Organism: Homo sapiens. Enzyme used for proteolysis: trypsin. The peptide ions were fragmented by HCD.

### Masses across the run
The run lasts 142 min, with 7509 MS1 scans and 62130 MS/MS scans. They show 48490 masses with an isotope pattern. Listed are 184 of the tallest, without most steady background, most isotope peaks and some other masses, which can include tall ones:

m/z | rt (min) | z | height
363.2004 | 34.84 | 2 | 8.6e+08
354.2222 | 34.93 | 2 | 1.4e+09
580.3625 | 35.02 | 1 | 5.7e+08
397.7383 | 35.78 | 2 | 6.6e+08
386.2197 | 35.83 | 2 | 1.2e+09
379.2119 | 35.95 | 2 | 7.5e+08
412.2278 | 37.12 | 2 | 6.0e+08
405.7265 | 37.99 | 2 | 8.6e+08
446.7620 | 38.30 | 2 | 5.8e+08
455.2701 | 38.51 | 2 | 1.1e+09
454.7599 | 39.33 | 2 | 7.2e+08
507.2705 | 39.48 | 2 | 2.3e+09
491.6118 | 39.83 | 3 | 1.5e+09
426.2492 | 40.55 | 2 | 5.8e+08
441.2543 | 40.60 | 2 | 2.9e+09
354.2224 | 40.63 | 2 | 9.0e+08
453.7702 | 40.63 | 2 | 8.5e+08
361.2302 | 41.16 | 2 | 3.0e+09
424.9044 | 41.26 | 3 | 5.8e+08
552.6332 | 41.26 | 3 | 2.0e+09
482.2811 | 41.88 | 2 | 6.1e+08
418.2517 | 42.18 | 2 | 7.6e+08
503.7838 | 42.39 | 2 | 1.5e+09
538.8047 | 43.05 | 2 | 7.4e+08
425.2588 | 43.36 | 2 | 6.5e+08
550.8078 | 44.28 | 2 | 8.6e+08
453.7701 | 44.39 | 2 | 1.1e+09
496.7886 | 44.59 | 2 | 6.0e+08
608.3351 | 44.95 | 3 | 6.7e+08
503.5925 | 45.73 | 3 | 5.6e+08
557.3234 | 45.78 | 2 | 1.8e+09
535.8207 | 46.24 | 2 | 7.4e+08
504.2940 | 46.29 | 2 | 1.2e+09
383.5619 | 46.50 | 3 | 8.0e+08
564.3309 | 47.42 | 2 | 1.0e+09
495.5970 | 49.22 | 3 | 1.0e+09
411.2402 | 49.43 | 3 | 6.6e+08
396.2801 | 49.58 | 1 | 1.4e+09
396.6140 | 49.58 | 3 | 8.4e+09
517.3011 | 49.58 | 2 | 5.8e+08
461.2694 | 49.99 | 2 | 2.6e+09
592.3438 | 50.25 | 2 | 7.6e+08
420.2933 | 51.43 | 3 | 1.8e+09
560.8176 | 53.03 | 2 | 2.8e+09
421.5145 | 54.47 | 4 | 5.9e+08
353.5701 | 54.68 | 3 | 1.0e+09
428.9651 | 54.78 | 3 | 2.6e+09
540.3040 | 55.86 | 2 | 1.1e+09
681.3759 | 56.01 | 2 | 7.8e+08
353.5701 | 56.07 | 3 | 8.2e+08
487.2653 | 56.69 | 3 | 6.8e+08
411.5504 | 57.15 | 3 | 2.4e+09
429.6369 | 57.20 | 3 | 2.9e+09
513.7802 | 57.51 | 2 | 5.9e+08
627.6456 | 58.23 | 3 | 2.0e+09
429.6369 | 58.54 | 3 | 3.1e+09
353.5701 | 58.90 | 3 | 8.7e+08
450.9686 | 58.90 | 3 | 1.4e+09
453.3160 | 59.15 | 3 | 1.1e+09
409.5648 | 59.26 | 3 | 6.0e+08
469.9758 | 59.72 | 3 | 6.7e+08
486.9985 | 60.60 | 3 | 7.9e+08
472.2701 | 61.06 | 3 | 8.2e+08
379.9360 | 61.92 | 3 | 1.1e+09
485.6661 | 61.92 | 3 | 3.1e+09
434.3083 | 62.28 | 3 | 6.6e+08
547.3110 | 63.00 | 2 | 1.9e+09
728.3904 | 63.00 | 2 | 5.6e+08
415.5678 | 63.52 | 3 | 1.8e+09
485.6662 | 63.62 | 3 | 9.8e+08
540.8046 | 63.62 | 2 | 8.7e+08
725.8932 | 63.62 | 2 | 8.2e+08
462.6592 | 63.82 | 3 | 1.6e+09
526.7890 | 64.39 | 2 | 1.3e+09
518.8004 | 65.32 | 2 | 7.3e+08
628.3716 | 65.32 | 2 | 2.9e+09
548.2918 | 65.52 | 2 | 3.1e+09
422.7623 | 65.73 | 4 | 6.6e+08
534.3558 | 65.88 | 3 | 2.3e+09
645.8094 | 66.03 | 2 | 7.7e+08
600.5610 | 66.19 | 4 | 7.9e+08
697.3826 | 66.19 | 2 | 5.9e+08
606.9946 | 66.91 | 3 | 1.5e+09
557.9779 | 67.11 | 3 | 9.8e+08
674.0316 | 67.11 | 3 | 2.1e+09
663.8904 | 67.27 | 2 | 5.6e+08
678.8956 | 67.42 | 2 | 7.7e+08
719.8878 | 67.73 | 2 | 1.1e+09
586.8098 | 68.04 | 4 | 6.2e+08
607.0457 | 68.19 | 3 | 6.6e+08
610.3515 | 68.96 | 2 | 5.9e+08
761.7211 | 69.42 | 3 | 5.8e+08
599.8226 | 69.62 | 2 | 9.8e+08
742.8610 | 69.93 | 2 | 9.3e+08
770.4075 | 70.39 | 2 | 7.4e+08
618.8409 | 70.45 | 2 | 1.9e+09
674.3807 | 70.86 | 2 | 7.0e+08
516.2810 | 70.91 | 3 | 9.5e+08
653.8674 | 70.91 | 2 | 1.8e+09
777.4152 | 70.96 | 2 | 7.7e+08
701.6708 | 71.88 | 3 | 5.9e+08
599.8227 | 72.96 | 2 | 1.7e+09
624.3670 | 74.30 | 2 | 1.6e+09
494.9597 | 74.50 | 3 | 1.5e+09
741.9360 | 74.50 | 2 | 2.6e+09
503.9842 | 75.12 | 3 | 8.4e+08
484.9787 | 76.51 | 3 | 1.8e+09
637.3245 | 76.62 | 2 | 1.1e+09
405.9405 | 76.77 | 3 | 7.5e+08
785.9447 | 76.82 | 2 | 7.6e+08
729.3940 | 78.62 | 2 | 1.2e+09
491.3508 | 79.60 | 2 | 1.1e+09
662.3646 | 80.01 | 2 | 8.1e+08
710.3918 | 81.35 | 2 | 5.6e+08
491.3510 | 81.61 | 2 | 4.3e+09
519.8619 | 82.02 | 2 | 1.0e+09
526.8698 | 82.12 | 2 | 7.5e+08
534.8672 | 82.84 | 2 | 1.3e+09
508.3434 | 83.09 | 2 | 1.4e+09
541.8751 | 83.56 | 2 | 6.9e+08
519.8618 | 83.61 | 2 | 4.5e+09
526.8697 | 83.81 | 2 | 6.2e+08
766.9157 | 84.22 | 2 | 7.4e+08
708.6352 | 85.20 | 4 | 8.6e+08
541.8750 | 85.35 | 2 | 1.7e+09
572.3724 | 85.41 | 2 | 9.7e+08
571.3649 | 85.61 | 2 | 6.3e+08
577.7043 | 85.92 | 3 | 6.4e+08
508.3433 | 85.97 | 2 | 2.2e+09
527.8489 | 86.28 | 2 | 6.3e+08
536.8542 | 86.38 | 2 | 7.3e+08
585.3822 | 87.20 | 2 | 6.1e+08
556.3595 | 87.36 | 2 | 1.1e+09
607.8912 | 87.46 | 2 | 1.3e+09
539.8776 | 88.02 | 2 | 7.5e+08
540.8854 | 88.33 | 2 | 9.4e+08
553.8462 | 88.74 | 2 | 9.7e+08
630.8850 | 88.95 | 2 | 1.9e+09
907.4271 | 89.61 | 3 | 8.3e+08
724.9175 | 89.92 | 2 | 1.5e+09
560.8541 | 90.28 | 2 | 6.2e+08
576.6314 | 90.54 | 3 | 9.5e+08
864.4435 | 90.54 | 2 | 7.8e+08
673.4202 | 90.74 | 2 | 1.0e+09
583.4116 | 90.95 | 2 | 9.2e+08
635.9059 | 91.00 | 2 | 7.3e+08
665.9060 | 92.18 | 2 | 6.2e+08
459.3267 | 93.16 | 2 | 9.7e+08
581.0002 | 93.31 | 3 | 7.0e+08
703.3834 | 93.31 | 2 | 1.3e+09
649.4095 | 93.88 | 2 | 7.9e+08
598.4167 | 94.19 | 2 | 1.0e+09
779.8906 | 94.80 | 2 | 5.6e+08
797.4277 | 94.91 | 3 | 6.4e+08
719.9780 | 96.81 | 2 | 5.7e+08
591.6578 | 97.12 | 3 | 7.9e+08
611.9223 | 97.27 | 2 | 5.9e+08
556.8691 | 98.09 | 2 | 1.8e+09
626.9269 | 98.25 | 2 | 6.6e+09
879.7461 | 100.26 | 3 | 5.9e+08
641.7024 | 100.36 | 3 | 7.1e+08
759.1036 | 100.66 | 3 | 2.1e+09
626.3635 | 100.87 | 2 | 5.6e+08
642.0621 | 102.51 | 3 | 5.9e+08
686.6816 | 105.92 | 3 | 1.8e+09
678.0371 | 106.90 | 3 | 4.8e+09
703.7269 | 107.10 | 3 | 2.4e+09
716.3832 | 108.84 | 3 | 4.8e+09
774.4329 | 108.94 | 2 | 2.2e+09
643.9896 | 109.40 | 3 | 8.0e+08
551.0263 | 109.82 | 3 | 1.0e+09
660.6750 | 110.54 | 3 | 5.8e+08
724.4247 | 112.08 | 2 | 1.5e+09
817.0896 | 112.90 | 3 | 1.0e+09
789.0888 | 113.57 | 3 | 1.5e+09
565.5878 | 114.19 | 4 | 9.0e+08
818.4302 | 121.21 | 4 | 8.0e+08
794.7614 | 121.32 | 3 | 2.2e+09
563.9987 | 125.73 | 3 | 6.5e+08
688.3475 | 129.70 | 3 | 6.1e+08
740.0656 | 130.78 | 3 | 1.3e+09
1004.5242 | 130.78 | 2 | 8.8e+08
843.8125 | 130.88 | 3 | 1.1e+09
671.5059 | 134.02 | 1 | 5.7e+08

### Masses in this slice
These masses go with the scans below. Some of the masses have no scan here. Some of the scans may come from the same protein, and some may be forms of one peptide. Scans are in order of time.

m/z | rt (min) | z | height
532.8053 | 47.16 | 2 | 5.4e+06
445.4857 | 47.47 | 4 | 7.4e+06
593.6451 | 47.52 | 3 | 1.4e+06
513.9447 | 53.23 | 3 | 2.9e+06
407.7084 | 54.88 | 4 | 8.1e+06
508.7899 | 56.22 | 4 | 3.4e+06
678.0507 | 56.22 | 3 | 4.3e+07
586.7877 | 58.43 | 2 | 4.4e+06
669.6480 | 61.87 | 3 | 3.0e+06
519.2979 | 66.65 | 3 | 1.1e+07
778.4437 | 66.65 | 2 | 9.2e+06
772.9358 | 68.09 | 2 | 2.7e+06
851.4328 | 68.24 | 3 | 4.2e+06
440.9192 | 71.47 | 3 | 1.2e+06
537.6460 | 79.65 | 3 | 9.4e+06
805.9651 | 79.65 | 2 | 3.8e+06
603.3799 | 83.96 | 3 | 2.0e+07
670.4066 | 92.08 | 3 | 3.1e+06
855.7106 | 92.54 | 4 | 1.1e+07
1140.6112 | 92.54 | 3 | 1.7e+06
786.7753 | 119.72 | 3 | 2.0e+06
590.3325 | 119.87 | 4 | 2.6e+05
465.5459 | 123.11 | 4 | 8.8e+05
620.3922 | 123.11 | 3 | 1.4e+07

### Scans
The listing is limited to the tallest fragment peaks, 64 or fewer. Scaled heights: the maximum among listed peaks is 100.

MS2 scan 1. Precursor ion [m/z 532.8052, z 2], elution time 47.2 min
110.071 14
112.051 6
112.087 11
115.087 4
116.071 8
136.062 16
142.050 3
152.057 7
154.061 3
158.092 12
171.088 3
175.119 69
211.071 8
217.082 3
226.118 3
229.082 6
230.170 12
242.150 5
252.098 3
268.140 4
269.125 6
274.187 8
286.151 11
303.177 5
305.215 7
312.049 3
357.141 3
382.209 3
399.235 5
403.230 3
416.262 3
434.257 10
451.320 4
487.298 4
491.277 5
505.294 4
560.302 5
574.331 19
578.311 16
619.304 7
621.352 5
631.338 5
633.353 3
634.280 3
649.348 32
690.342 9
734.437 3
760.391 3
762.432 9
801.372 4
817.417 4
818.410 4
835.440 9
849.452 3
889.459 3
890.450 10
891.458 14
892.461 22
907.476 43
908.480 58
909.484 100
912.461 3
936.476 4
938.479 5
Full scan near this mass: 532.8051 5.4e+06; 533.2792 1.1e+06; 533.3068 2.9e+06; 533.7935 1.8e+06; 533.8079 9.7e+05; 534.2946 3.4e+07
Proposed peptide: [TMTpro]-GESALQR
Conf.: 99%
Other candidates: none
Marked peaks: 175.119 y1 | 649.348 b4 | 574.331 y5 | 578.311 b3 | 158.092 y1-NH3 | 286.151 y2-NH3 | 112.087 imm R-NH3 | 762.432 b5 | 305.215 whole tag | 303.177 y2 | 399.235 y3-NH3 | 621.352 a4 | 491.277 b2 | 560.302 b3-H2O | 631.338 b4-H2O | 487.298 y4 | 416.262 y3 | 734.437 a5

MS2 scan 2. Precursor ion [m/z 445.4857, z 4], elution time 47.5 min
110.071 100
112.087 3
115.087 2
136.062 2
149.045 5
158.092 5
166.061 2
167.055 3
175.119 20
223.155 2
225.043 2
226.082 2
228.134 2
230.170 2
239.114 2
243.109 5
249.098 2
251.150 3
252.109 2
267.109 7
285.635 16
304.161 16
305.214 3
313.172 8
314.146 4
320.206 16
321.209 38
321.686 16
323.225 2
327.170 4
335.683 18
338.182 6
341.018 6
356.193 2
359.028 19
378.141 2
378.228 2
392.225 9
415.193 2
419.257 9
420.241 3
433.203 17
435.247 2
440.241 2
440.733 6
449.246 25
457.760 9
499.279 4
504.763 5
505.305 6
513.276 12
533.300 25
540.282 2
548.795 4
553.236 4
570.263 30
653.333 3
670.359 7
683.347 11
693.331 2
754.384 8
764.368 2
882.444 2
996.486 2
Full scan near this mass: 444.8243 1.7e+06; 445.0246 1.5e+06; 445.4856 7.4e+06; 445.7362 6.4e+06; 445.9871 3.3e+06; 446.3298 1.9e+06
Proposed peptide: [TMTpro]-NNHLNQAIHEER
Conf.: 99%
Other candidates: none
Marked peaks: 110.071 imm H | 570.263 y4 | 533.300 b2 | 449.246 b5(2+) | 175.119 y1 | 335.683 b3(2+) | 433.203 y3 | 304.161 y2 | 285.635 y4(2+) | 513.276 b6(2+) | 683.347 y5 | 419.257 b1 | 392.225 b4(2+) | 754.384 y6 | 267.109 int HE | 670.359 b3 | 505.305 a2 | 440.733 b5-NH3(2+) | 243.109 int NQ | 158.092 y1-NH3 | 504.763 b6-NH3(2+) | 548.795 b7(2+) | 314.146 int NQA | 553.236 y4-NH3 | 327.170 b3-NH3(2+) | 251.150 int HL | 305.214 whole tag | 112.087 imm R-NH3 | 653.333 b3-NH3 | 882.444 y7 | 996.486 y8 | 228.134 int LN | 415.193 y3-H2O | 223.155 int HL-CO | 252.109 int NH | 239.114 int HE-CO | 440.241 b5-H2O(2+) | 540.282 b7-NH3(2+) | 356.193 int LNQ | 249.098 int HE-H2O

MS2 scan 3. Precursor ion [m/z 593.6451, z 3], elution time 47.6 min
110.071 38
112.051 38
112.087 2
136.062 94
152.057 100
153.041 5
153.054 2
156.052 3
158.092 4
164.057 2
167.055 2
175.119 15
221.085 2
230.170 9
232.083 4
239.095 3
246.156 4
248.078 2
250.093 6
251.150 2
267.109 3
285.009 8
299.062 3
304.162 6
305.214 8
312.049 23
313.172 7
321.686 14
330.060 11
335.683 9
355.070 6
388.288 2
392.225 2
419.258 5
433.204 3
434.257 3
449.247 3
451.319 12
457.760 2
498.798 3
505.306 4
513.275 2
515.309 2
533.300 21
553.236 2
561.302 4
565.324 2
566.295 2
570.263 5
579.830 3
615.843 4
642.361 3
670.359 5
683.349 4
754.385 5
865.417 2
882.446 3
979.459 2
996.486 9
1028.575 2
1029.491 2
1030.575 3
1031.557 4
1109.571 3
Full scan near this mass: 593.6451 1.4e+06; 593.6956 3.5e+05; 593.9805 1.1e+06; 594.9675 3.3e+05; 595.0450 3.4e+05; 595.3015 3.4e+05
Same neutral mass as scan 2, in a different charge state and at about the same time. Recurring here: that scan's y1, y2, y3, y4, y5, y6, y7 and y8.
Proposed peptide: [TMTpro]-NNHLNQAIHEER
Conf.: 99%
Other candidates: none
Marked peaks: 110.071 imm H | 533.300 b2 | 175.119 y1 | 996.486 y8 | 335.683 b3(2+) | 305.214 whole tag | 304.162 y2 | 419.258 b1 | 570.263 y4 | 754.385 y6 | 670.359 b3 | 683.349 y5 | 505.306 a2 | 158.092 y1-NH3 | 882.446 y7 | 449.247 b5(2+) | 642.361 a3 | 1109.571 y9 | 433.204 y3 | 392.225 b4(2+) | 112.087 imm R-NH3 | 865.417 y7-NH3 | 553.236 y4-NH3 | 979.459 y8-NH3 | 513.275 b6(2+)

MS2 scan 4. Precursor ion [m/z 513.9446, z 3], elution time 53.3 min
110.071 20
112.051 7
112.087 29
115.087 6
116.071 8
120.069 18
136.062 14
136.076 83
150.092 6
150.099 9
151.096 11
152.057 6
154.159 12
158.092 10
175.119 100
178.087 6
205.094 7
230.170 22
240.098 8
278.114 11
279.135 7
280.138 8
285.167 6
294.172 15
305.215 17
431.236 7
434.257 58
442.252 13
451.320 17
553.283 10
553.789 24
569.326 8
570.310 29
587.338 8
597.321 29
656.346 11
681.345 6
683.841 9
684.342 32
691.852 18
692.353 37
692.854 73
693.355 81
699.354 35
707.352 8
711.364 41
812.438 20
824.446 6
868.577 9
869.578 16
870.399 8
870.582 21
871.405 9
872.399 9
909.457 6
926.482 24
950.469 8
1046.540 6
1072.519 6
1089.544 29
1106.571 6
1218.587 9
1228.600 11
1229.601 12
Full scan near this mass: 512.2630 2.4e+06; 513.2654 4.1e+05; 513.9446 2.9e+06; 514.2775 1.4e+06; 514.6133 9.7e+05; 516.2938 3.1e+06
Proposed peptide: [TMTpro]-EYNLEQQRR
Conf.: 99%
Other candidates: none
Marked peaks: 175.119 y1 | 136.076 imm Y | 693.355 b3-H2O | 434.257 b1 | 711.364 b3 | 699.354 y5-NH3 | 1089.544 y8-NH3 | 597.321 b2 | 570.310 y4-NH3 | 112.087 imm R-NH3 | 926.482 y7-NH3 | 553.789 y8(2+) | 812.438 y6-NH3 | 305.215 whole tag | 294.172 y4(2+) | 442.252 y3-NH3 | 278.114 int YN | 158.092 y1-NH3 | 587.338 y4 | 569.326 a2 | 824.446 b4 | 285.167 int QR | 1106.571 y8

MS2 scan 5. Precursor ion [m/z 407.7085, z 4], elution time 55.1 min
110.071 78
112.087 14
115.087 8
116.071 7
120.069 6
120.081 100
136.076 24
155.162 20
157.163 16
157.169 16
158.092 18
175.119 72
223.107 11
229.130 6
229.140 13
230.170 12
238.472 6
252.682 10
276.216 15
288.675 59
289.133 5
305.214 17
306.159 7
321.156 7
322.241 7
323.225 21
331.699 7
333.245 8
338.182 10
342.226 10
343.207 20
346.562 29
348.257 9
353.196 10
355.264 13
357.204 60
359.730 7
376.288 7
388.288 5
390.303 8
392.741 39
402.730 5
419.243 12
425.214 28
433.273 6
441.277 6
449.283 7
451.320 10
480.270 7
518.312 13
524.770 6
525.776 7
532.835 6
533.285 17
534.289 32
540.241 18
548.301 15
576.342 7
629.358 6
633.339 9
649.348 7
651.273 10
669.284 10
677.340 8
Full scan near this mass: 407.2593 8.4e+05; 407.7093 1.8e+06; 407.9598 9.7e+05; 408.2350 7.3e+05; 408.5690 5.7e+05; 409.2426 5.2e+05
Proposed peptide: [TMTpro]-RDHVFEDSYR
Conf.: 99%
Other candidates: none
Marked peaks: 120.081 imm F | 110.071 imm H | 175.119 y1 | 357.204 b3(2+) | 288.675 b2(2+) | 425.214 y3 | 136.076 imm Y | 540.241 y4 | 158.092 y1-NH3 | 305.214 whole tag | 112.087 imm R-NH3 | 669.284 y5 | 651.273 y5-H2O | 338.182 y2 | 576.342 b2 | 321.156 y2-NH3 | 480.270 b5(2+) | 238.472 b3(3+)

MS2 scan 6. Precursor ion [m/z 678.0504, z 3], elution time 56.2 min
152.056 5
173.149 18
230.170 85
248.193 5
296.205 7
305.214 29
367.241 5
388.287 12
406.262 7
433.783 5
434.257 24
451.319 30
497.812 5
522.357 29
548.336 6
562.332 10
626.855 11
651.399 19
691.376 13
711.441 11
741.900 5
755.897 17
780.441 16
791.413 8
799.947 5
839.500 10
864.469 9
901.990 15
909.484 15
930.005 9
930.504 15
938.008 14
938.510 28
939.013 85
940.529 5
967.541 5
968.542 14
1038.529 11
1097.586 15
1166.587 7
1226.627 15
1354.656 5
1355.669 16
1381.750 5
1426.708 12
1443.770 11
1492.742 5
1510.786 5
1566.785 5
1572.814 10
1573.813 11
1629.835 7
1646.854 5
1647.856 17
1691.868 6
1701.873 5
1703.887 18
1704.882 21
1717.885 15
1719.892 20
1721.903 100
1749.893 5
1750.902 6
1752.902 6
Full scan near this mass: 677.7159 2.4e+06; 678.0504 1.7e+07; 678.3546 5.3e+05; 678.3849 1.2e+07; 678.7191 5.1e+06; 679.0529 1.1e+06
Proposed peptide: [TMTpro]-EK[TMTpro]QEEEEAK[TMTpro]
Conf.: 99%
Other candidates: none
Marked peaks: 451.319 y1 | 522.357 y2 | 305.214 whole tag | 434.257 b1 | 651.399 y3 | 755.897 b7(2+) | 780.441 y4 | 909.484 y5 | 691.376 b6(2+) | 626.855 b5(2+) | 1038.529 y6 | 562.332 b4(2+) | 791.413 b8(2+) | 406.262 a1 | 1166.587 y7 | 799.947 y8(2+) | 497.812 b3(2+) | 1510.786 b7 | 433.783 b2(2+) | 1381.750 b6

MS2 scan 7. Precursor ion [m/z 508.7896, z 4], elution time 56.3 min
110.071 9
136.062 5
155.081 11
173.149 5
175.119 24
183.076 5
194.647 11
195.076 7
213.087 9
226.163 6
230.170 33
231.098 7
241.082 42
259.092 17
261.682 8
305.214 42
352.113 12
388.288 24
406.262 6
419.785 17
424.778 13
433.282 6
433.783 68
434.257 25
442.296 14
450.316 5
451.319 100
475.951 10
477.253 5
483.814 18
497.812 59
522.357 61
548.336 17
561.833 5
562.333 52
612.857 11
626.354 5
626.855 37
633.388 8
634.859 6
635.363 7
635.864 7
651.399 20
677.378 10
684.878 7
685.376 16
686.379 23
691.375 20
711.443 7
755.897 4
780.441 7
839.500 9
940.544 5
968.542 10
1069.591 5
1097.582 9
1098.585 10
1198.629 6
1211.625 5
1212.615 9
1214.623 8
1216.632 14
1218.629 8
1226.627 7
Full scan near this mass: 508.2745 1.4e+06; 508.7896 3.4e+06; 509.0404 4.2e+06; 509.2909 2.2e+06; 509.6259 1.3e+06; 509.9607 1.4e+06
The same neutral mass as scan 6, at another charge and at about the same time. Shared peaks include that scan's b4(2+), b5(2+), b6(2+), b7(2+), y1, y2, y3 and y4.
Proposed peptide: [TMTpro]-EK[TMTpro]QEEEEAK[TMTpro]
Conf.: 99%
Other candidates: none
Marked peaks: 451.319 y1 | 433.783 b2(2+) | 522.357 y2 | 497.812 b3(2+) | 562.333 b4(2+) | 241.082 int EE-H2O | 305.214 whole tag | 626.855 b5(2+) | 434.257 b1 | 691.375 b6(2+) | 651.399 y3 | 259.092 int EE | 424.778 b2-H2O(2+) | 261.682 y2(2+) | 633.388 y3-H2O | 780.441 y4 | 231.098 int EE-CO | 226.163 y1(2+) | 406.262 a1 | 755.897 b7(2+)

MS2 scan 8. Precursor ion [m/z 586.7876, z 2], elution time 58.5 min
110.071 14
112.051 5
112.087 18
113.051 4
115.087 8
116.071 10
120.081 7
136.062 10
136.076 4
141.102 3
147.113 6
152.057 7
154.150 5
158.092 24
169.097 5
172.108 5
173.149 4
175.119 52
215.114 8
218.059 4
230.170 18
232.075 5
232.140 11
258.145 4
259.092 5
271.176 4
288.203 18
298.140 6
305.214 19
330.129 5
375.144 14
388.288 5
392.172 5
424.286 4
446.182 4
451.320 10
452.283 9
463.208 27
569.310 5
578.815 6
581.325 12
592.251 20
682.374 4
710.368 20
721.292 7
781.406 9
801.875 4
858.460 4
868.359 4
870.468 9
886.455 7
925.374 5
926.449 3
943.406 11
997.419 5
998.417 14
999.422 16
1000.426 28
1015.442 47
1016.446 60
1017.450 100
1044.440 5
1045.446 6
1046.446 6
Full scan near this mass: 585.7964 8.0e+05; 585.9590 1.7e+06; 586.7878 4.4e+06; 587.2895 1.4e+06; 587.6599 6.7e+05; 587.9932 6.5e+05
Proposed peptide: [TMTpro]-FEEAC[Carbamidomethyl]GR
Conf.: 99%
Other candidates: none
Marked peaks: 175.119 y1 | 463.208 y4 | 158.092 y1-NH3 | 592.251 y5 | 710.368 b3 | 305.214 whole tag | 112.087 imm R-NH3 | 375.144 y3-NH3 | 581.325 b2 | 232.140 y2 | 781.406 b4 | 452.283 b1 | 215.114 y2-NH3 | 721.292 y6 | 120.081 imm F | 392.172 y3 | 330.129 int EEA | 446.182 y4-NH3 | 682.374 a3 | 424.286 a1

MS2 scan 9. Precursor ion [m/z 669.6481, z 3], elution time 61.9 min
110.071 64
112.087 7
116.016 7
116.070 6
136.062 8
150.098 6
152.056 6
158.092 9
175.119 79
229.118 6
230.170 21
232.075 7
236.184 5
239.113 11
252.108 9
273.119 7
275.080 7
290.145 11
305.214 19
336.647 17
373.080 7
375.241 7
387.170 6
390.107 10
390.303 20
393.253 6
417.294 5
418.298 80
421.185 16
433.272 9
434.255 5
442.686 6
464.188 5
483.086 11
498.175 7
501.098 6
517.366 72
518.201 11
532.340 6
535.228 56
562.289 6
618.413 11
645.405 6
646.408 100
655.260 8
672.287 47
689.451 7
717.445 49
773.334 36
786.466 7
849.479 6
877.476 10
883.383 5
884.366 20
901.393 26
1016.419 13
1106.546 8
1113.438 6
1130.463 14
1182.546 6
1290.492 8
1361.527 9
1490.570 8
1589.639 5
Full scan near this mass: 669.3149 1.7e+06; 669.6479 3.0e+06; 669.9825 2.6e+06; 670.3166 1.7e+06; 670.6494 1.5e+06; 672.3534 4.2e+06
Proposed peptide: [TMTpro]-LVEAC[Carbamidomethyl]NDQTHNMDR
Conf.: 99%
Other candidates: none
Marked peaks: 646.408 b3 | 418.298 b1 | 175.119 y1 | 517.366 b2 | 110.071 imm H | 535.228 y4 | 717.445 b4 | 672.287 y5 | 773.334 y6 | 901.393 y7 | 884.366 y7-NH3 | 390.303 a1 | 305.214 whole tag | 336.647 y5(2+) | 421.185 y3 | 1130.463 y9 | 1016.419 y8 | 518.201 y4-NH3 | 290.145 y2 | 618.413 a3 | 239.113 int TH | 877.476 b5 | 390.107 int C[Carbamidomethyl]ND | 252.108 int HN | 1361.527 y11 | 158.092 y1-NH3 | 655.260 y5-NH3 | 1290.492 y10 | 1106.546 b7 | 1490.570 y12 | 112.087 imm R-NH3 | 689.451 a4 | 232.075 int AC[Carbamidomethyl] | 498.175 int HNMD | 275.080 int C[Carbamidomethyl]N | 273.119 y2-NH3 | 1113.438 y9-NH3 | 442.686 y7-NH3(2+) | 229.118 int VE | 849.479 a5 | 387.170 y6(2+) | 883.383 y7-H2O | 1589.639 y13

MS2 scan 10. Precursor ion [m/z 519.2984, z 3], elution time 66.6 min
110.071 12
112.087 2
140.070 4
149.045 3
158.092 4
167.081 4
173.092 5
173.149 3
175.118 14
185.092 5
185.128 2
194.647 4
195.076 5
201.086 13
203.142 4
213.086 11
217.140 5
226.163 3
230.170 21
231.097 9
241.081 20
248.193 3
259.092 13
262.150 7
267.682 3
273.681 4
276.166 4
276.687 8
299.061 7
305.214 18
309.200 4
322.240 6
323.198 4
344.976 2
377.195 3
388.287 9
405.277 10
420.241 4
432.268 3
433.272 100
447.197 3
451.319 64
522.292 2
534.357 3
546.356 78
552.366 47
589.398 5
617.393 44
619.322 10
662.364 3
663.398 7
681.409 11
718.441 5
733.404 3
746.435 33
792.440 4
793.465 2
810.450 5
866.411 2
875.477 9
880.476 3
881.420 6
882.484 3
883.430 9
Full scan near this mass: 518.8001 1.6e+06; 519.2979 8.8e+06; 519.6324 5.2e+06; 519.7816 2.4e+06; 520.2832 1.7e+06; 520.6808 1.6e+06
Proposed peptide: [TMTpro]-QLAEEETK[TMTpro]
Conf.: 99%
Other candidates: none
Marked peaks: 433.272 b1 | 546.356 b2 | 451.319 y1 | 552.366 y2 | 617.393 b3 | 746.435 b4 | 241.081 int EE-H2O | 305.214 whole tag | 259.092 int EE | 201.086 int AE | 681.409 y3 | 213.086 int ET-H2O | 405.277 a1 | 231.097 int ET | 875.477 b5 | 276.687 y2(2+) | 663.398 y3-H2O | 589.398 a3 | 718.441 a4 | 173.092 int AE-CO | 810.450 y4 | 792.440 y4-H2O | 267.682 y2-H2O(2+) | 226.163 y1(2+) | 534.357 y2-H2O | 185.128 int LA

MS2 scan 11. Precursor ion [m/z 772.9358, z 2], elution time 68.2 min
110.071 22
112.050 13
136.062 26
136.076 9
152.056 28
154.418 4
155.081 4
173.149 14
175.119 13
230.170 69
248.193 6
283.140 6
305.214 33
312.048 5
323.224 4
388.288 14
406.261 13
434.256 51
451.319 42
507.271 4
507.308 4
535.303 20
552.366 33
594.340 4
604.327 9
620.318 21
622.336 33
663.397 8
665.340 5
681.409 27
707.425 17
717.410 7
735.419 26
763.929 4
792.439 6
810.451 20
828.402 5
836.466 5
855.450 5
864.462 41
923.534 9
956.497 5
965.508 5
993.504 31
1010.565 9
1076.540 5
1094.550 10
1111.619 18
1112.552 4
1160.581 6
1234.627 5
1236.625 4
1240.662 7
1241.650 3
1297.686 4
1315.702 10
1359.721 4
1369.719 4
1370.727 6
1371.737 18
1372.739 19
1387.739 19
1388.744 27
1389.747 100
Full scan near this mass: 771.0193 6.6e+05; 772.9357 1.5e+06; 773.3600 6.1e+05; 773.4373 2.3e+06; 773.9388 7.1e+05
Proposed peptide: [TMTpro]-ETSLEETK[TMTpro]
Conf.: 99%
Other candidates: none
Marked peaks: 434.256 b1 | 451.319 y1 | 864.462 b5 | 305.214 whole tag | 622.336 b3 | 552.366 y2 | 993.504 b6 | 681.409 y3 | 735.419 b4 | 810.451 y4 | 535.303 b2 | 1111.619 y7 | 707.425 a4 | 406.261 a1 | 1094.550 b7 | 604.327 b3-H2O | 923.534 y5 | 1010.565 y6 | 663.397 y3-H2O | 717.410 b4-H2O | 792.439 y4-H2O | 836.466 a5 | 965.508 a6 | 1076.540 b7-H2O | 594.340 a3 | 763.929 prec-H2O(2+) | 507.308 a2

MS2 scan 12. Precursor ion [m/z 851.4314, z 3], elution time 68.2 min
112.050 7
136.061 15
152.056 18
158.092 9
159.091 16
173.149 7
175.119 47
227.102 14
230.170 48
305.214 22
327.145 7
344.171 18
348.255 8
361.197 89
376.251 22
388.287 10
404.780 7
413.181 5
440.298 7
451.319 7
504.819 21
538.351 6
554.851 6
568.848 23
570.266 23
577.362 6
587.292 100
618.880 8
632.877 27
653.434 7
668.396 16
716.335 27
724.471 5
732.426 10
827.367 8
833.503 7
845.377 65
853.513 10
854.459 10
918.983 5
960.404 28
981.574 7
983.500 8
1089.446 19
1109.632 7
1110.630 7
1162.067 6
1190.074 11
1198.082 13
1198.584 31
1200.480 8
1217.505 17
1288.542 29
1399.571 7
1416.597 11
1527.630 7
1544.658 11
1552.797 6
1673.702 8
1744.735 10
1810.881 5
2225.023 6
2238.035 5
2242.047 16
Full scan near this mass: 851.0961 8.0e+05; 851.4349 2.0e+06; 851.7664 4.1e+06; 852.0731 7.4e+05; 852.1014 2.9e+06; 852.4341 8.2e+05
Proposed peptide: [TMTpro]-AK[TMTpro]AEQQAQEDEEPEWR
Conf.: 99%
Other candidates: none
Marked peaks: 587.292 y4 | 361.197 y2 | 845.377 y6 | 175.119 y1 | 1288.542 y10 | 960.404 y7 | 632.877 b6(2+) | 716.335 y5 | 570.266 y4-NH3 | 568.848 b5(2+) | 305.214 whole tag | 376.251 b1 | 504.819 b4(2+) | 1089.446 y8 | 344.171 y2-NH3 | 1217.505 y9 | 159.091 imm W | 668.396 b7(2+) | 227.102 int EP | 1416.597 y11 | 1544.658 y12 | 854.459 b10(2+) | 1744.735 y14 | 732.426 b8(2+) | 158.092 y1-NH3 | 827.367 y6-H2O | 348.255 a1 | 1673.702 y13 | 983.500 b12(2+) | 1200.480 y9-NH3 | 404.780 b2(2+) | 440.298 b3(2+) | 1527.630 y12-NH3 | 1399.571 y11-NH3 | 918.983 b11(2+) | 413.181 int PEW

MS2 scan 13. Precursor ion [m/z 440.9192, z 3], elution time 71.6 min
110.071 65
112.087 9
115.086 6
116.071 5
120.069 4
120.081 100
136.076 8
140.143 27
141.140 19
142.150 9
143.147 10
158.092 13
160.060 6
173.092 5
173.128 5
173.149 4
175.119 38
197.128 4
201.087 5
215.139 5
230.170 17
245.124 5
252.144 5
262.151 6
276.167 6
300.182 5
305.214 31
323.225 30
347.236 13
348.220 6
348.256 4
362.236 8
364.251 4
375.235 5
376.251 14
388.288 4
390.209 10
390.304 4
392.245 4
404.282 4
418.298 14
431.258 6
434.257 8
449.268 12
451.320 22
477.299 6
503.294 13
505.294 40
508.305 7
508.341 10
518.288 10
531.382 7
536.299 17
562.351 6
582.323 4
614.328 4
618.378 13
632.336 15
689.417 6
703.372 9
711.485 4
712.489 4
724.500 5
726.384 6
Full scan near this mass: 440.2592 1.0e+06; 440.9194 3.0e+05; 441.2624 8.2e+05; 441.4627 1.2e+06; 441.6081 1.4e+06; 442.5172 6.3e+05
Proposed peptide: [TMTpro]-AEIAEIQSR
Conf.: 99%
Other candidates: none
Marked peaks: 505.294 b2 | 175.119 y1 | 305.214 whole tag | 632.336 y5 | 376.251 b1 | 158.092 y1-NH3 | 618.378 b3 | 503.294 y4 | 390.209 y3 | 703.372 y6 | 112.087 imm R-NH3 | 689.417 b4 | 477.299 a2 | 262.151 y2 | 245.124 y2-NH3 | 348.256 a1 | 614.328 y5-H2O

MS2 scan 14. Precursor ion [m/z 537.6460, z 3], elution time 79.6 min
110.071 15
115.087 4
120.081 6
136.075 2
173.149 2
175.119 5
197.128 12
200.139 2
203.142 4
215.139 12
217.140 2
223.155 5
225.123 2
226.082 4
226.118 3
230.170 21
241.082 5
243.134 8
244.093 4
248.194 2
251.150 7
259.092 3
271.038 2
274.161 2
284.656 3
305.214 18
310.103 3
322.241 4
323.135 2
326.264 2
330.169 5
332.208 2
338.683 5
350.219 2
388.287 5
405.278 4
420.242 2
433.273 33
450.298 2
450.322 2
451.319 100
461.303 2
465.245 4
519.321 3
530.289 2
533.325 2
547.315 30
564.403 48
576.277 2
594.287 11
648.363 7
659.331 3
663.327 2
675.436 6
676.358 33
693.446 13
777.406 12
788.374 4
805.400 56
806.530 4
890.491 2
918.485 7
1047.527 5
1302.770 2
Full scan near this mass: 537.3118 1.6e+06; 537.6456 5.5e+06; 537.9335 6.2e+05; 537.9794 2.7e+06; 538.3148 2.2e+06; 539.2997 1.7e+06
Proposed peptide: [TMTpro]-QNEELEIK[TMTpro]
Conf.: 99%
Other candidates: none
Marked peaks: 451.319 y1 | 805.400 b4 | 564.403 y2 | 433.273 b1 | 676.358 b3 | 547.315 b2 | 305.214 whole tag | 693.446 y3 | 215.139 int EL-CO | 777.406 a4 | 243.134 int EL | 648.363 a3 | 918.485 b5 | 675.436 y3-H2O | 1047.527 b6 | 241.082 int EE-H2O | 405.278 a1 | 226.082 int NE-H2O | 244.093 int NE | 806.530 y4 | 788.374 b4-NH3 | 259.092 int EE | 519.321 a2 | 659.331 b3-NH3 | 530.289 b2-NH3 | 890.491 a5 | 225.123 int EL-H2O

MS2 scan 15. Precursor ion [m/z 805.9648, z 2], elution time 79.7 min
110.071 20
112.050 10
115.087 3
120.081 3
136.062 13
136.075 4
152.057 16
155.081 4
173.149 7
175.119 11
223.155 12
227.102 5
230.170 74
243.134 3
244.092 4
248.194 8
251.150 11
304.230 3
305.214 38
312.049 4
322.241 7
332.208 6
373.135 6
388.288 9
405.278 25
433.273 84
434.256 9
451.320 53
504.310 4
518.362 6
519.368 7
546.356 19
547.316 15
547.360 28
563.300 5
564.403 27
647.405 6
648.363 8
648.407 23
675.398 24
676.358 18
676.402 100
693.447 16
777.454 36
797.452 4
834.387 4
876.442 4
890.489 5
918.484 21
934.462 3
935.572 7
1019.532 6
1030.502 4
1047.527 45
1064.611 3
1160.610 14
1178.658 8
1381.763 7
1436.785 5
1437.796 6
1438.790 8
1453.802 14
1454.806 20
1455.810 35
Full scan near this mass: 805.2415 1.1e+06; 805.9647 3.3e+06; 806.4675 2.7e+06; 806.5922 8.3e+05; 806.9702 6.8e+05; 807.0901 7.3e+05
The same neutral mass as scan 14, at another charge and at about the same time. The peaks in common include that scan's b1, b2, b3, b5, b6, y1, y2 and y3.
Proposed peptide: [TMTpro]-QNEELEIK[TMTpro]
Conf.: 99%
Other candidates: none
Marked peaks: 433.273 b1 | 451.320 y1 | 1047.527 b6 | 305.214 whole tag | 564.403 y2 | 405.278 a1 | 918.484 b5 | 676.358 b3 | 693.447 y3 | 547.316 b2 | 1160.610 b7 | 1178.658 y7 | 648.363 a3 | 935.572 y5 | 1019.532 a6 | 373.135 int NEE | 890.489 a5 | 797.452 prec-NH3(2+) | 1030.502 b6-NH3 | 1064.611 y6

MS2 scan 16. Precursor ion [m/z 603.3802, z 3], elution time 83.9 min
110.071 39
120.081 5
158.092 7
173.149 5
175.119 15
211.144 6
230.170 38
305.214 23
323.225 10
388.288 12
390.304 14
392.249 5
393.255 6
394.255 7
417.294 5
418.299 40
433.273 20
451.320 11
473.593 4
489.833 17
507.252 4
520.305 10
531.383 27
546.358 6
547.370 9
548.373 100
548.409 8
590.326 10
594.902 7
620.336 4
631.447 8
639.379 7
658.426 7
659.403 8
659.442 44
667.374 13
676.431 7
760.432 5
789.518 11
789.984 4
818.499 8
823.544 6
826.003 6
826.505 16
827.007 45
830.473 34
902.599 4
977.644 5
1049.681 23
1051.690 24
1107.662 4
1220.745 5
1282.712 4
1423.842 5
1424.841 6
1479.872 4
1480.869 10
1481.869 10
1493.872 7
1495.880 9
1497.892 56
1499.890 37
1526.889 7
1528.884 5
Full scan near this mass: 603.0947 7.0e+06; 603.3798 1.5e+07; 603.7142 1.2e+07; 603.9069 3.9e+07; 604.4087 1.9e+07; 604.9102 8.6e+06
Proposed peptide: [TMTpro]-QIK[TMTpro]PLLSASSR
Conf.: 90%
Other candidates: none
Marked peaks: 830.473 y8 | 305.214 whole tag | 433.273 b1 | 489.833 b3(2+) | 175.119 y1 | 594.902 b5(2+) | 158.092 y1-NH3 | 546.358 b2 | 620.336 y6 | 507.252 y5

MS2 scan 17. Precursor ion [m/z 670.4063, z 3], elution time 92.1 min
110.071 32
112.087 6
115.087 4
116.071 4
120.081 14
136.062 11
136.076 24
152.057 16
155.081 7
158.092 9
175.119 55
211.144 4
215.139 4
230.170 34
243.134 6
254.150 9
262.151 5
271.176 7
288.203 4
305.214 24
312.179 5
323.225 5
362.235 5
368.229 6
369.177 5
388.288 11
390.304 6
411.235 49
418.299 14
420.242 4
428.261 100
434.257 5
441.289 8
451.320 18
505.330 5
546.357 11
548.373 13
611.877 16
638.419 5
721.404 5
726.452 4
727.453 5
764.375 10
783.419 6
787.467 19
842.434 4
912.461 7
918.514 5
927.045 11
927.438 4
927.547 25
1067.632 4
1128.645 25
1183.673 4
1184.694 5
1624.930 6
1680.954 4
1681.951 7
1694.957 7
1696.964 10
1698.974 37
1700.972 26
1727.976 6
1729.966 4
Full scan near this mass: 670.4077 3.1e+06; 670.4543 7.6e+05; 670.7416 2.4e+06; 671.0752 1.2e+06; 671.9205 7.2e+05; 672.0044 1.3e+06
Proposed peptide: [TMTpro]-GSK[TMTpro]PLMPTSTILR
Conf.: 99%
Other candidates: none
Marked peaks: 175.119 y1 | 1128.645 y10 | 305.214 whole tag | 787.467 y7 | 611.877 b6(2+) | 546.357 b5(2+) | 158.092 y1-NH3 | 441.289 b3(2+) | 271.176 y2-NH3 | 112.087 imm R-NH3 | 918.514 y8 | 362.235 b1 | 288.203 y2

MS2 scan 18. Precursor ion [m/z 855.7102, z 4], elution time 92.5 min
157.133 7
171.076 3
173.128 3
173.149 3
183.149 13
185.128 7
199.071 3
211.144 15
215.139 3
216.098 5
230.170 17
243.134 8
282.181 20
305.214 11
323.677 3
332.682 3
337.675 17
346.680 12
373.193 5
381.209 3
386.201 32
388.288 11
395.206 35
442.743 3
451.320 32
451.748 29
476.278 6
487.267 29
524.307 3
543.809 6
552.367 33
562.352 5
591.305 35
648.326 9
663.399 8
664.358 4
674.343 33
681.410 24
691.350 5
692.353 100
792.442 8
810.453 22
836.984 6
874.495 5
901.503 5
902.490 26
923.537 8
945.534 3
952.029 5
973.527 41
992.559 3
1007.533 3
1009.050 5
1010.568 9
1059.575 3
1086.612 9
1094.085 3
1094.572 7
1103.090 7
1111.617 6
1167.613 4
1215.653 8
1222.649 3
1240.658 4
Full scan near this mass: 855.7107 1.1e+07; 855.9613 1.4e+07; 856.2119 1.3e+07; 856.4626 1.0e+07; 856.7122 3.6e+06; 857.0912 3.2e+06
Relative to scan 11, the neutral mass is about 1874.95 Da heavier. Shared peaks include that scan's y1, y2, y3, y4, y5, y6 and y7.
Proposed peptide: [TMTpro]-GNDTPLALESTNTEK[TMTpro]ETSLEETK[TMTpro]
Conf.: 99%
Other candidates: none
Marked peaks: 692.353 b4 | 973.527 b7 | 591.305 b3 | 674.343 b4-H2O | 552.367 y2 | 451.320 y1 | 902.490 b6 | 681.410 y3 | 810.453 y4 | 282.181 int PLA | 211.144 int PL | 183.149 int PL-CO | 305.214 whole tag | 1086.612 b8 | 1010.568 y6 | 1215.653 b9 | 923.537 y5 | 243.134 int LE | 663.399 y3-H2O | 792.442 y4-H2O | 1103.090 y14(2+) | 185.128 int LA | 157.133 int LA-CO | 836.984 y9(2+) | 1111.617 y7 | 476.278 b2 | 562.352 int EK[TMTpro] | 901.503 y10(2+) | 1009.050 y12(2+) | 874.495 a6 | 952.029 y11(2+) | 216.098 int TN | 1240.658 y8 | 1167.613 y15(2+) | 664.358 a4 | 1059.575 y13(2+) | 215.139 int LE-CO | 992.559 y6-H2O | 524.307 int PLALE | 945.534 a7 | 1222.649 y8-H2O | 1094.085 y14-H2O(2+)

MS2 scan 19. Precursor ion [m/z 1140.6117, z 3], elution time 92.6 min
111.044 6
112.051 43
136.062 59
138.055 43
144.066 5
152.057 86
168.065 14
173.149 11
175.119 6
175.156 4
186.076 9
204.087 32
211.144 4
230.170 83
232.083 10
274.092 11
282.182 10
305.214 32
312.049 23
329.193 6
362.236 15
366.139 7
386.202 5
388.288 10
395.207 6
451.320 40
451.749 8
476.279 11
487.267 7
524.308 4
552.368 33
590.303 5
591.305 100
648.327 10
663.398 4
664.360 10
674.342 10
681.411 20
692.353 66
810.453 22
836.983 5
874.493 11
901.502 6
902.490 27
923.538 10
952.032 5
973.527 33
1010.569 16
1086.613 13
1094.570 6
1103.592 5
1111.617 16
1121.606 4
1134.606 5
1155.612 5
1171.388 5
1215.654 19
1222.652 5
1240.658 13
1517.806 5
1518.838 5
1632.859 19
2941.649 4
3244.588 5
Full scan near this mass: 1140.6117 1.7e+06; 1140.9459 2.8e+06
Same neutral mass as scan 18, at another charge and at about the same time. Shared peaks include that scan's y4, y5, y6, y7, y8, y9(2+), y10(2+) and y11(2+).
Proposed peptide: [TMTpro]-GNDTPLALESTNTEK[TMTpro]ETSLEETK[TMTpro]
Conf.: 99%
Other candidates: none
Marked peaks: 591.305 b3 | 692.353 b4 | 451.320 y1 | 973.527 b7 | 552.368 y2 | 305.214 whole tag | 902.490 b6 | 810.453 y4 | 681.411 y3 | 1215.654 b9 | 1010.569 y6 | 1111.617 y7 | 362.236 b1 | 1240.658 y8 | 1086.613 b8 | 874.493 a6 | 476.279 b2 | 282.182 int PLA | 923.538 y5 | 664.360 a4 | 674.342 b4-H2O | 901.502 y10(2+) | 836.983 y9(2+) | 1222.652 y8-H2O | 952.032 y11(2+) | 1134.606 prec-H2O(3+) | 524.308 int PLALE | 663.398 y3-H2O | 211.144 int PL

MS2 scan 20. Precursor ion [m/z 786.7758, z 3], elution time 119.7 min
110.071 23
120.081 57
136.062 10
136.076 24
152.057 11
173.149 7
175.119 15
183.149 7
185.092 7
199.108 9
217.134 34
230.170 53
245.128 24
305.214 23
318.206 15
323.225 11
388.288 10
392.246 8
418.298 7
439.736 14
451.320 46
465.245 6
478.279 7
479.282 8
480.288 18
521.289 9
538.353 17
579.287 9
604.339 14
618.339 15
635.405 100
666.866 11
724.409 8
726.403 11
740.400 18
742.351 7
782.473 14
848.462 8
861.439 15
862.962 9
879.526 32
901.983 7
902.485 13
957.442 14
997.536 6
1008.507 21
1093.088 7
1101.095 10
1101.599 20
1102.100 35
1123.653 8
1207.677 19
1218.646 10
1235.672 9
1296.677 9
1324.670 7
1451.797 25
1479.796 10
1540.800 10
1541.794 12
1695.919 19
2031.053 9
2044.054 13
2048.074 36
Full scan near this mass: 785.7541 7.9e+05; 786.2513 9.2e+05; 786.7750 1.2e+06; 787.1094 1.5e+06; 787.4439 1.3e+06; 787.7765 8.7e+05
Proposed peptide: [TMTpro]-SESNRFPLPFPFPSK[TMTpro]
Conf.: 99%
Other candidates: none
Marked peaks: 635.405 y3 | 120.081 imm F | 451.320 y1 | 217.134 int FP-CO | 879.526 y5 | 1451.797 a10 | 245.128 int FP | 305.214 whole tag | 1008.507 b6-NH3 | 1207.677 a8 | 740.400 b10(2+) | 538.353 y2 | 618.339 b8(2+) | 861.439 b5-NH3 | 318.206 y3(2+) | 782.473 y4 | 439.736 b5(2+) | 902.485 b13-H2O(2+) 13C | 666.866 b9(2+) | 1479.796 b10 | 1218.646 b8-NH3 | 1235.672 b8 | 521.289 b2 | 1123.653 y7 | 392.246 b1 | 901.983 b13-H2O(2+) | 185.092 int PS

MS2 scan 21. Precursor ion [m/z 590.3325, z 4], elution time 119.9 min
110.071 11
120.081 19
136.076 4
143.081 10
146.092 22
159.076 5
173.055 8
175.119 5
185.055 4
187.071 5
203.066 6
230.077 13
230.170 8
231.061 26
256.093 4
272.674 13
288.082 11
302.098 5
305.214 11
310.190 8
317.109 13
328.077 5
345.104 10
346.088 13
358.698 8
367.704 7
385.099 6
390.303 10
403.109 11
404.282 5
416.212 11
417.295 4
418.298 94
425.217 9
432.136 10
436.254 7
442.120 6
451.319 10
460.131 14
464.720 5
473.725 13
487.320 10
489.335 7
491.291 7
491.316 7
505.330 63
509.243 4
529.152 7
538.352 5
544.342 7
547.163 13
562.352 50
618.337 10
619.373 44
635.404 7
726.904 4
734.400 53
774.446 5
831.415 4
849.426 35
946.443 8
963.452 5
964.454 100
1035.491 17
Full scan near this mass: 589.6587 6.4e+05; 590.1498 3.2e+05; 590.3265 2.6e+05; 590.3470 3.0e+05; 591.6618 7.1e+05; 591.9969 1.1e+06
The same neutral mass as scan 20, at another charge and at about the same time. The peaks in common include that scan's b8(2+), y1, y2 and y3.
Proposed peptide: [TMTpro]-SESNRFPLPFPFPSK[TMTpro]
Conf.: 90%
Other candidates: none
Marked peaks: 120.081 imm F | 305.214 whole tag | 451.319 y1 | 618.337 b8(2+) | 635.404 y3 | 538.352 y2

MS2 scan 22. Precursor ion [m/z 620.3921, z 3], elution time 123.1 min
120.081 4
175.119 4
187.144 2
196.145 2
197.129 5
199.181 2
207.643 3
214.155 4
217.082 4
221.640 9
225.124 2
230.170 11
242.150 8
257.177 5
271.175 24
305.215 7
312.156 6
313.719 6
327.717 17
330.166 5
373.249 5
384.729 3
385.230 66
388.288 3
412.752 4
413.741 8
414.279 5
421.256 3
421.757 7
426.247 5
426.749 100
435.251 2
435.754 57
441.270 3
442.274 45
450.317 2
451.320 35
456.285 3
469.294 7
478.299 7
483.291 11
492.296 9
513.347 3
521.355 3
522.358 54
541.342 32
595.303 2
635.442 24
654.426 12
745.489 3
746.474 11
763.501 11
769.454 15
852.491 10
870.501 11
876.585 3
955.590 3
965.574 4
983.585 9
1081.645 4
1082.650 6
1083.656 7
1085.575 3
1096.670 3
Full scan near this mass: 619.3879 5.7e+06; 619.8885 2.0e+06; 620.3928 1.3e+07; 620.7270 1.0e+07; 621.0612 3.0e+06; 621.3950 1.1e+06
Proposed peptide: [TMTpro]-HVLDTLIQLAK[TMTpro]
Conf.: 99%
Other candidates: none
Marked peaks: 426.749 b5-H2O(2+) | 385.230 b4(2+) | 435.754 b5(2+) | 522.358 y2 | 442.274 b1 | 451.320 y1 | 541.342 b2 | 635.442 y3 | 271.175 b2(2+) | 327.717 b3(2+) | 769.454 b4 | 654.426 b3 | 483.291 b6-H2O(2+) | 763.501 y4 | 870.501 b5 | 746.474 y4-NH3 | 852.491 b5-H2O | 221.640 b1(2+) | 983.585 b6 | 492.296 b6(2+) | 242.150 int IQ | 305.215 whole tag | 312.156 int LDT-H2O | 414.279 a1 | 330.166 int LDT | 217.082 int DT | 965.574 b6-H2O | 214.155 int IQ-CO | 513.347 a2 | 1096.670 b7 | 876.585 y5 | 456.285 int TLIQ | 745.489 y4-H2O | 955.590 a6

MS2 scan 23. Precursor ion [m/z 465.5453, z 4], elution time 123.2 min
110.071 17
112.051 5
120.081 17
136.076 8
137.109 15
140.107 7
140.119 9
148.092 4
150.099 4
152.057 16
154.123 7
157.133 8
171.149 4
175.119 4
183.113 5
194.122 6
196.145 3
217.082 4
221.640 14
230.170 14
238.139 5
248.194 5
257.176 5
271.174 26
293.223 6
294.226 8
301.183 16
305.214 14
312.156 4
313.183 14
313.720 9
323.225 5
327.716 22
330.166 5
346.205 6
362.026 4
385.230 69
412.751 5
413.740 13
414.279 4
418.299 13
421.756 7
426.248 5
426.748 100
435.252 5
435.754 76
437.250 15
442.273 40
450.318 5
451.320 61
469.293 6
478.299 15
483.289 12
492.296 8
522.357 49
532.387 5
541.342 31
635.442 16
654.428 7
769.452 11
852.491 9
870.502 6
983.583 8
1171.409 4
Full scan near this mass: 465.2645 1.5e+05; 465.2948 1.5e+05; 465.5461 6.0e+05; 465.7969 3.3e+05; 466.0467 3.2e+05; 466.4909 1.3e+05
The same neutral mass as scan 22, in a different charge state and at about the same time. The peaks in common include that scan's b4(2+), b5, b5(2+), b6, b6(2+), y1, y2 and y3.
Proposed peptide: [TMTpro]-HVLDTLIQLAK[TMTpro]
Conf.: 99%
Other candidates: none
Marked peaks: 426.748 b5-H2O(2+) | 435.754 b5(2+) | 385.230 b4(2+) | 451.320 y1 | 522.357 y2 | 442.273 b1 | 541.342 b2 | 271.174 b2(2+) | 327.716 b3(2+) | 110.071 imm H | 635.442 y3 | 305.214 whole tag | 221.640 b1(2+) | 483.289 b6-H2O(2+) | 769.452 b4 | 852.491 b5-H2O | 492.296 b6(2+) | 983.583 b6 | 654.428 b3 | 870.502 b5 | 330.166 int LDT | 414.279 a1 | 217.082 int DT | 312.156 int LDT-H2O

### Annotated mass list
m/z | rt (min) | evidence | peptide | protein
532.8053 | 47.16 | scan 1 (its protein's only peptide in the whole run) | [TMTpro]-GESALQR | ACAP2 (rests on one peptide)
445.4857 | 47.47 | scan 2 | [TMTpro]-NNHLNQAIHEER | RALBP1
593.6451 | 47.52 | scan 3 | [TMTpro]-NNHLNQAIHEER | RALBP1
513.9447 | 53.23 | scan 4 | [TMTpro]-EYNLEQQRR | HUWE1
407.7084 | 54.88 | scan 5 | [TMTpro]-RDHVFEDSYR | HUWE1
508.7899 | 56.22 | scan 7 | [TMTpro]-EK[TMTpro]QEEEEAK[TMTpro] | HUWE1
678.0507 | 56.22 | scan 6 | [TMTpro]-EK[TMTpro]QEEEEAK[TMTpro] | HUWE1
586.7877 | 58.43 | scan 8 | [TMTpro]-FEEAC[Carbamidomethyl]GR | RALBP1
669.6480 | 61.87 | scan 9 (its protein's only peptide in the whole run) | [TMTpro]-LVEAC[Carbamidomethyl]NDQTHNMDR | MTMR9 (rests on one peptide)
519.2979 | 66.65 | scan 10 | [TMTpro]-QLAEEETK[TMTpro] | HUWE1
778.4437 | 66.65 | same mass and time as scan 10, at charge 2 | [TMTpro]-QLAEEETK[TMTpro] | HUWE1
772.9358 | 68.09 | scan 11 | [TMTpro]-ETSLEETK[TMTpro] | HUWE1
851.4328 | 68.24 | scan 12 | [TMTpro]-AK[TMTpro]AEQQAQEDEEPEWR | RALBP1
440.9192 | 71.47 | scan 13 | [TMTpro]-AEIAEIQSR | RALBP1
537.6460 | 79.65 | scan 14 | [TMTpro]-QNEELEIK[TMTpro] | RALBP1
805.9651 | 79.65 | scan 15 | [TMTpro]-QNEELEIK[TMTpro] | RALBP1
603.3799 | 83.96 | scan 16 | [TMTpro]-QIK[TMTpro]PLLSASSR | HUWE1
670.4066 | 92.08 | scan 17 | [TMTpro]-GSK[TMTpro]PLMPTSTILR | HUWE1
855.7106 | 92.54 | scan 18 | [TMTpro]-GNDTPLALESTNTEK[TMTpro]ETSLEETK[TMTpro] | HUWE1
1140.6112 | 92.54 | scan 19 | [TMTpro]-GNDTPLALESTNTEK[TMTpro]ETSLEETK[TMTpro] | HUWE1
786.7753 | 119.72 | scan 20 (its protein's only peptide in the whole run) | [TMTpro]-SESNRFPLPFPFPSK[TMTpro] | INTS14 (rests on one peptide)
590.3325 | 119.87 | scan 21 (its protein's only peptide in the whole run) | [TMTpro]-SESNRFPLPFPFPSK[TMTpro] | INTS14 (rests on one peptide)
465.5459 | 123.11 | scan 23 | [TMTpro]-HVLDTLIQLAK[TMTpro] | HUWE1
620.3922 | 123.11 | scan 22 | [TMTpro]-HVLDTLIQLAK[TMTpro] | HUWE1

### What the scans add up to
- Scans 2, 3, 8, 12, 13, 14 and 15: 5 peptides of RalA-binding protein 1 (RALBP1, Q15311). These scans cover residues 287-293, 519-527, 562-581 and 599-614 of its 655 residues.
- Scans 4, 5, 6, 7, 10, 11, 16, 17, 18, 19, 22 and 23: 9 peptides of E3 ubiquitin-protein ligase HUWE1 (HUWE1, Q7Z6Z7). These scans cover residues 1048-1058, 1412-1420, 1719-1741, 2061-2073, 2696-2703, 3335-3345, 3647-3655 and 4023-4032 of its 4374 residues.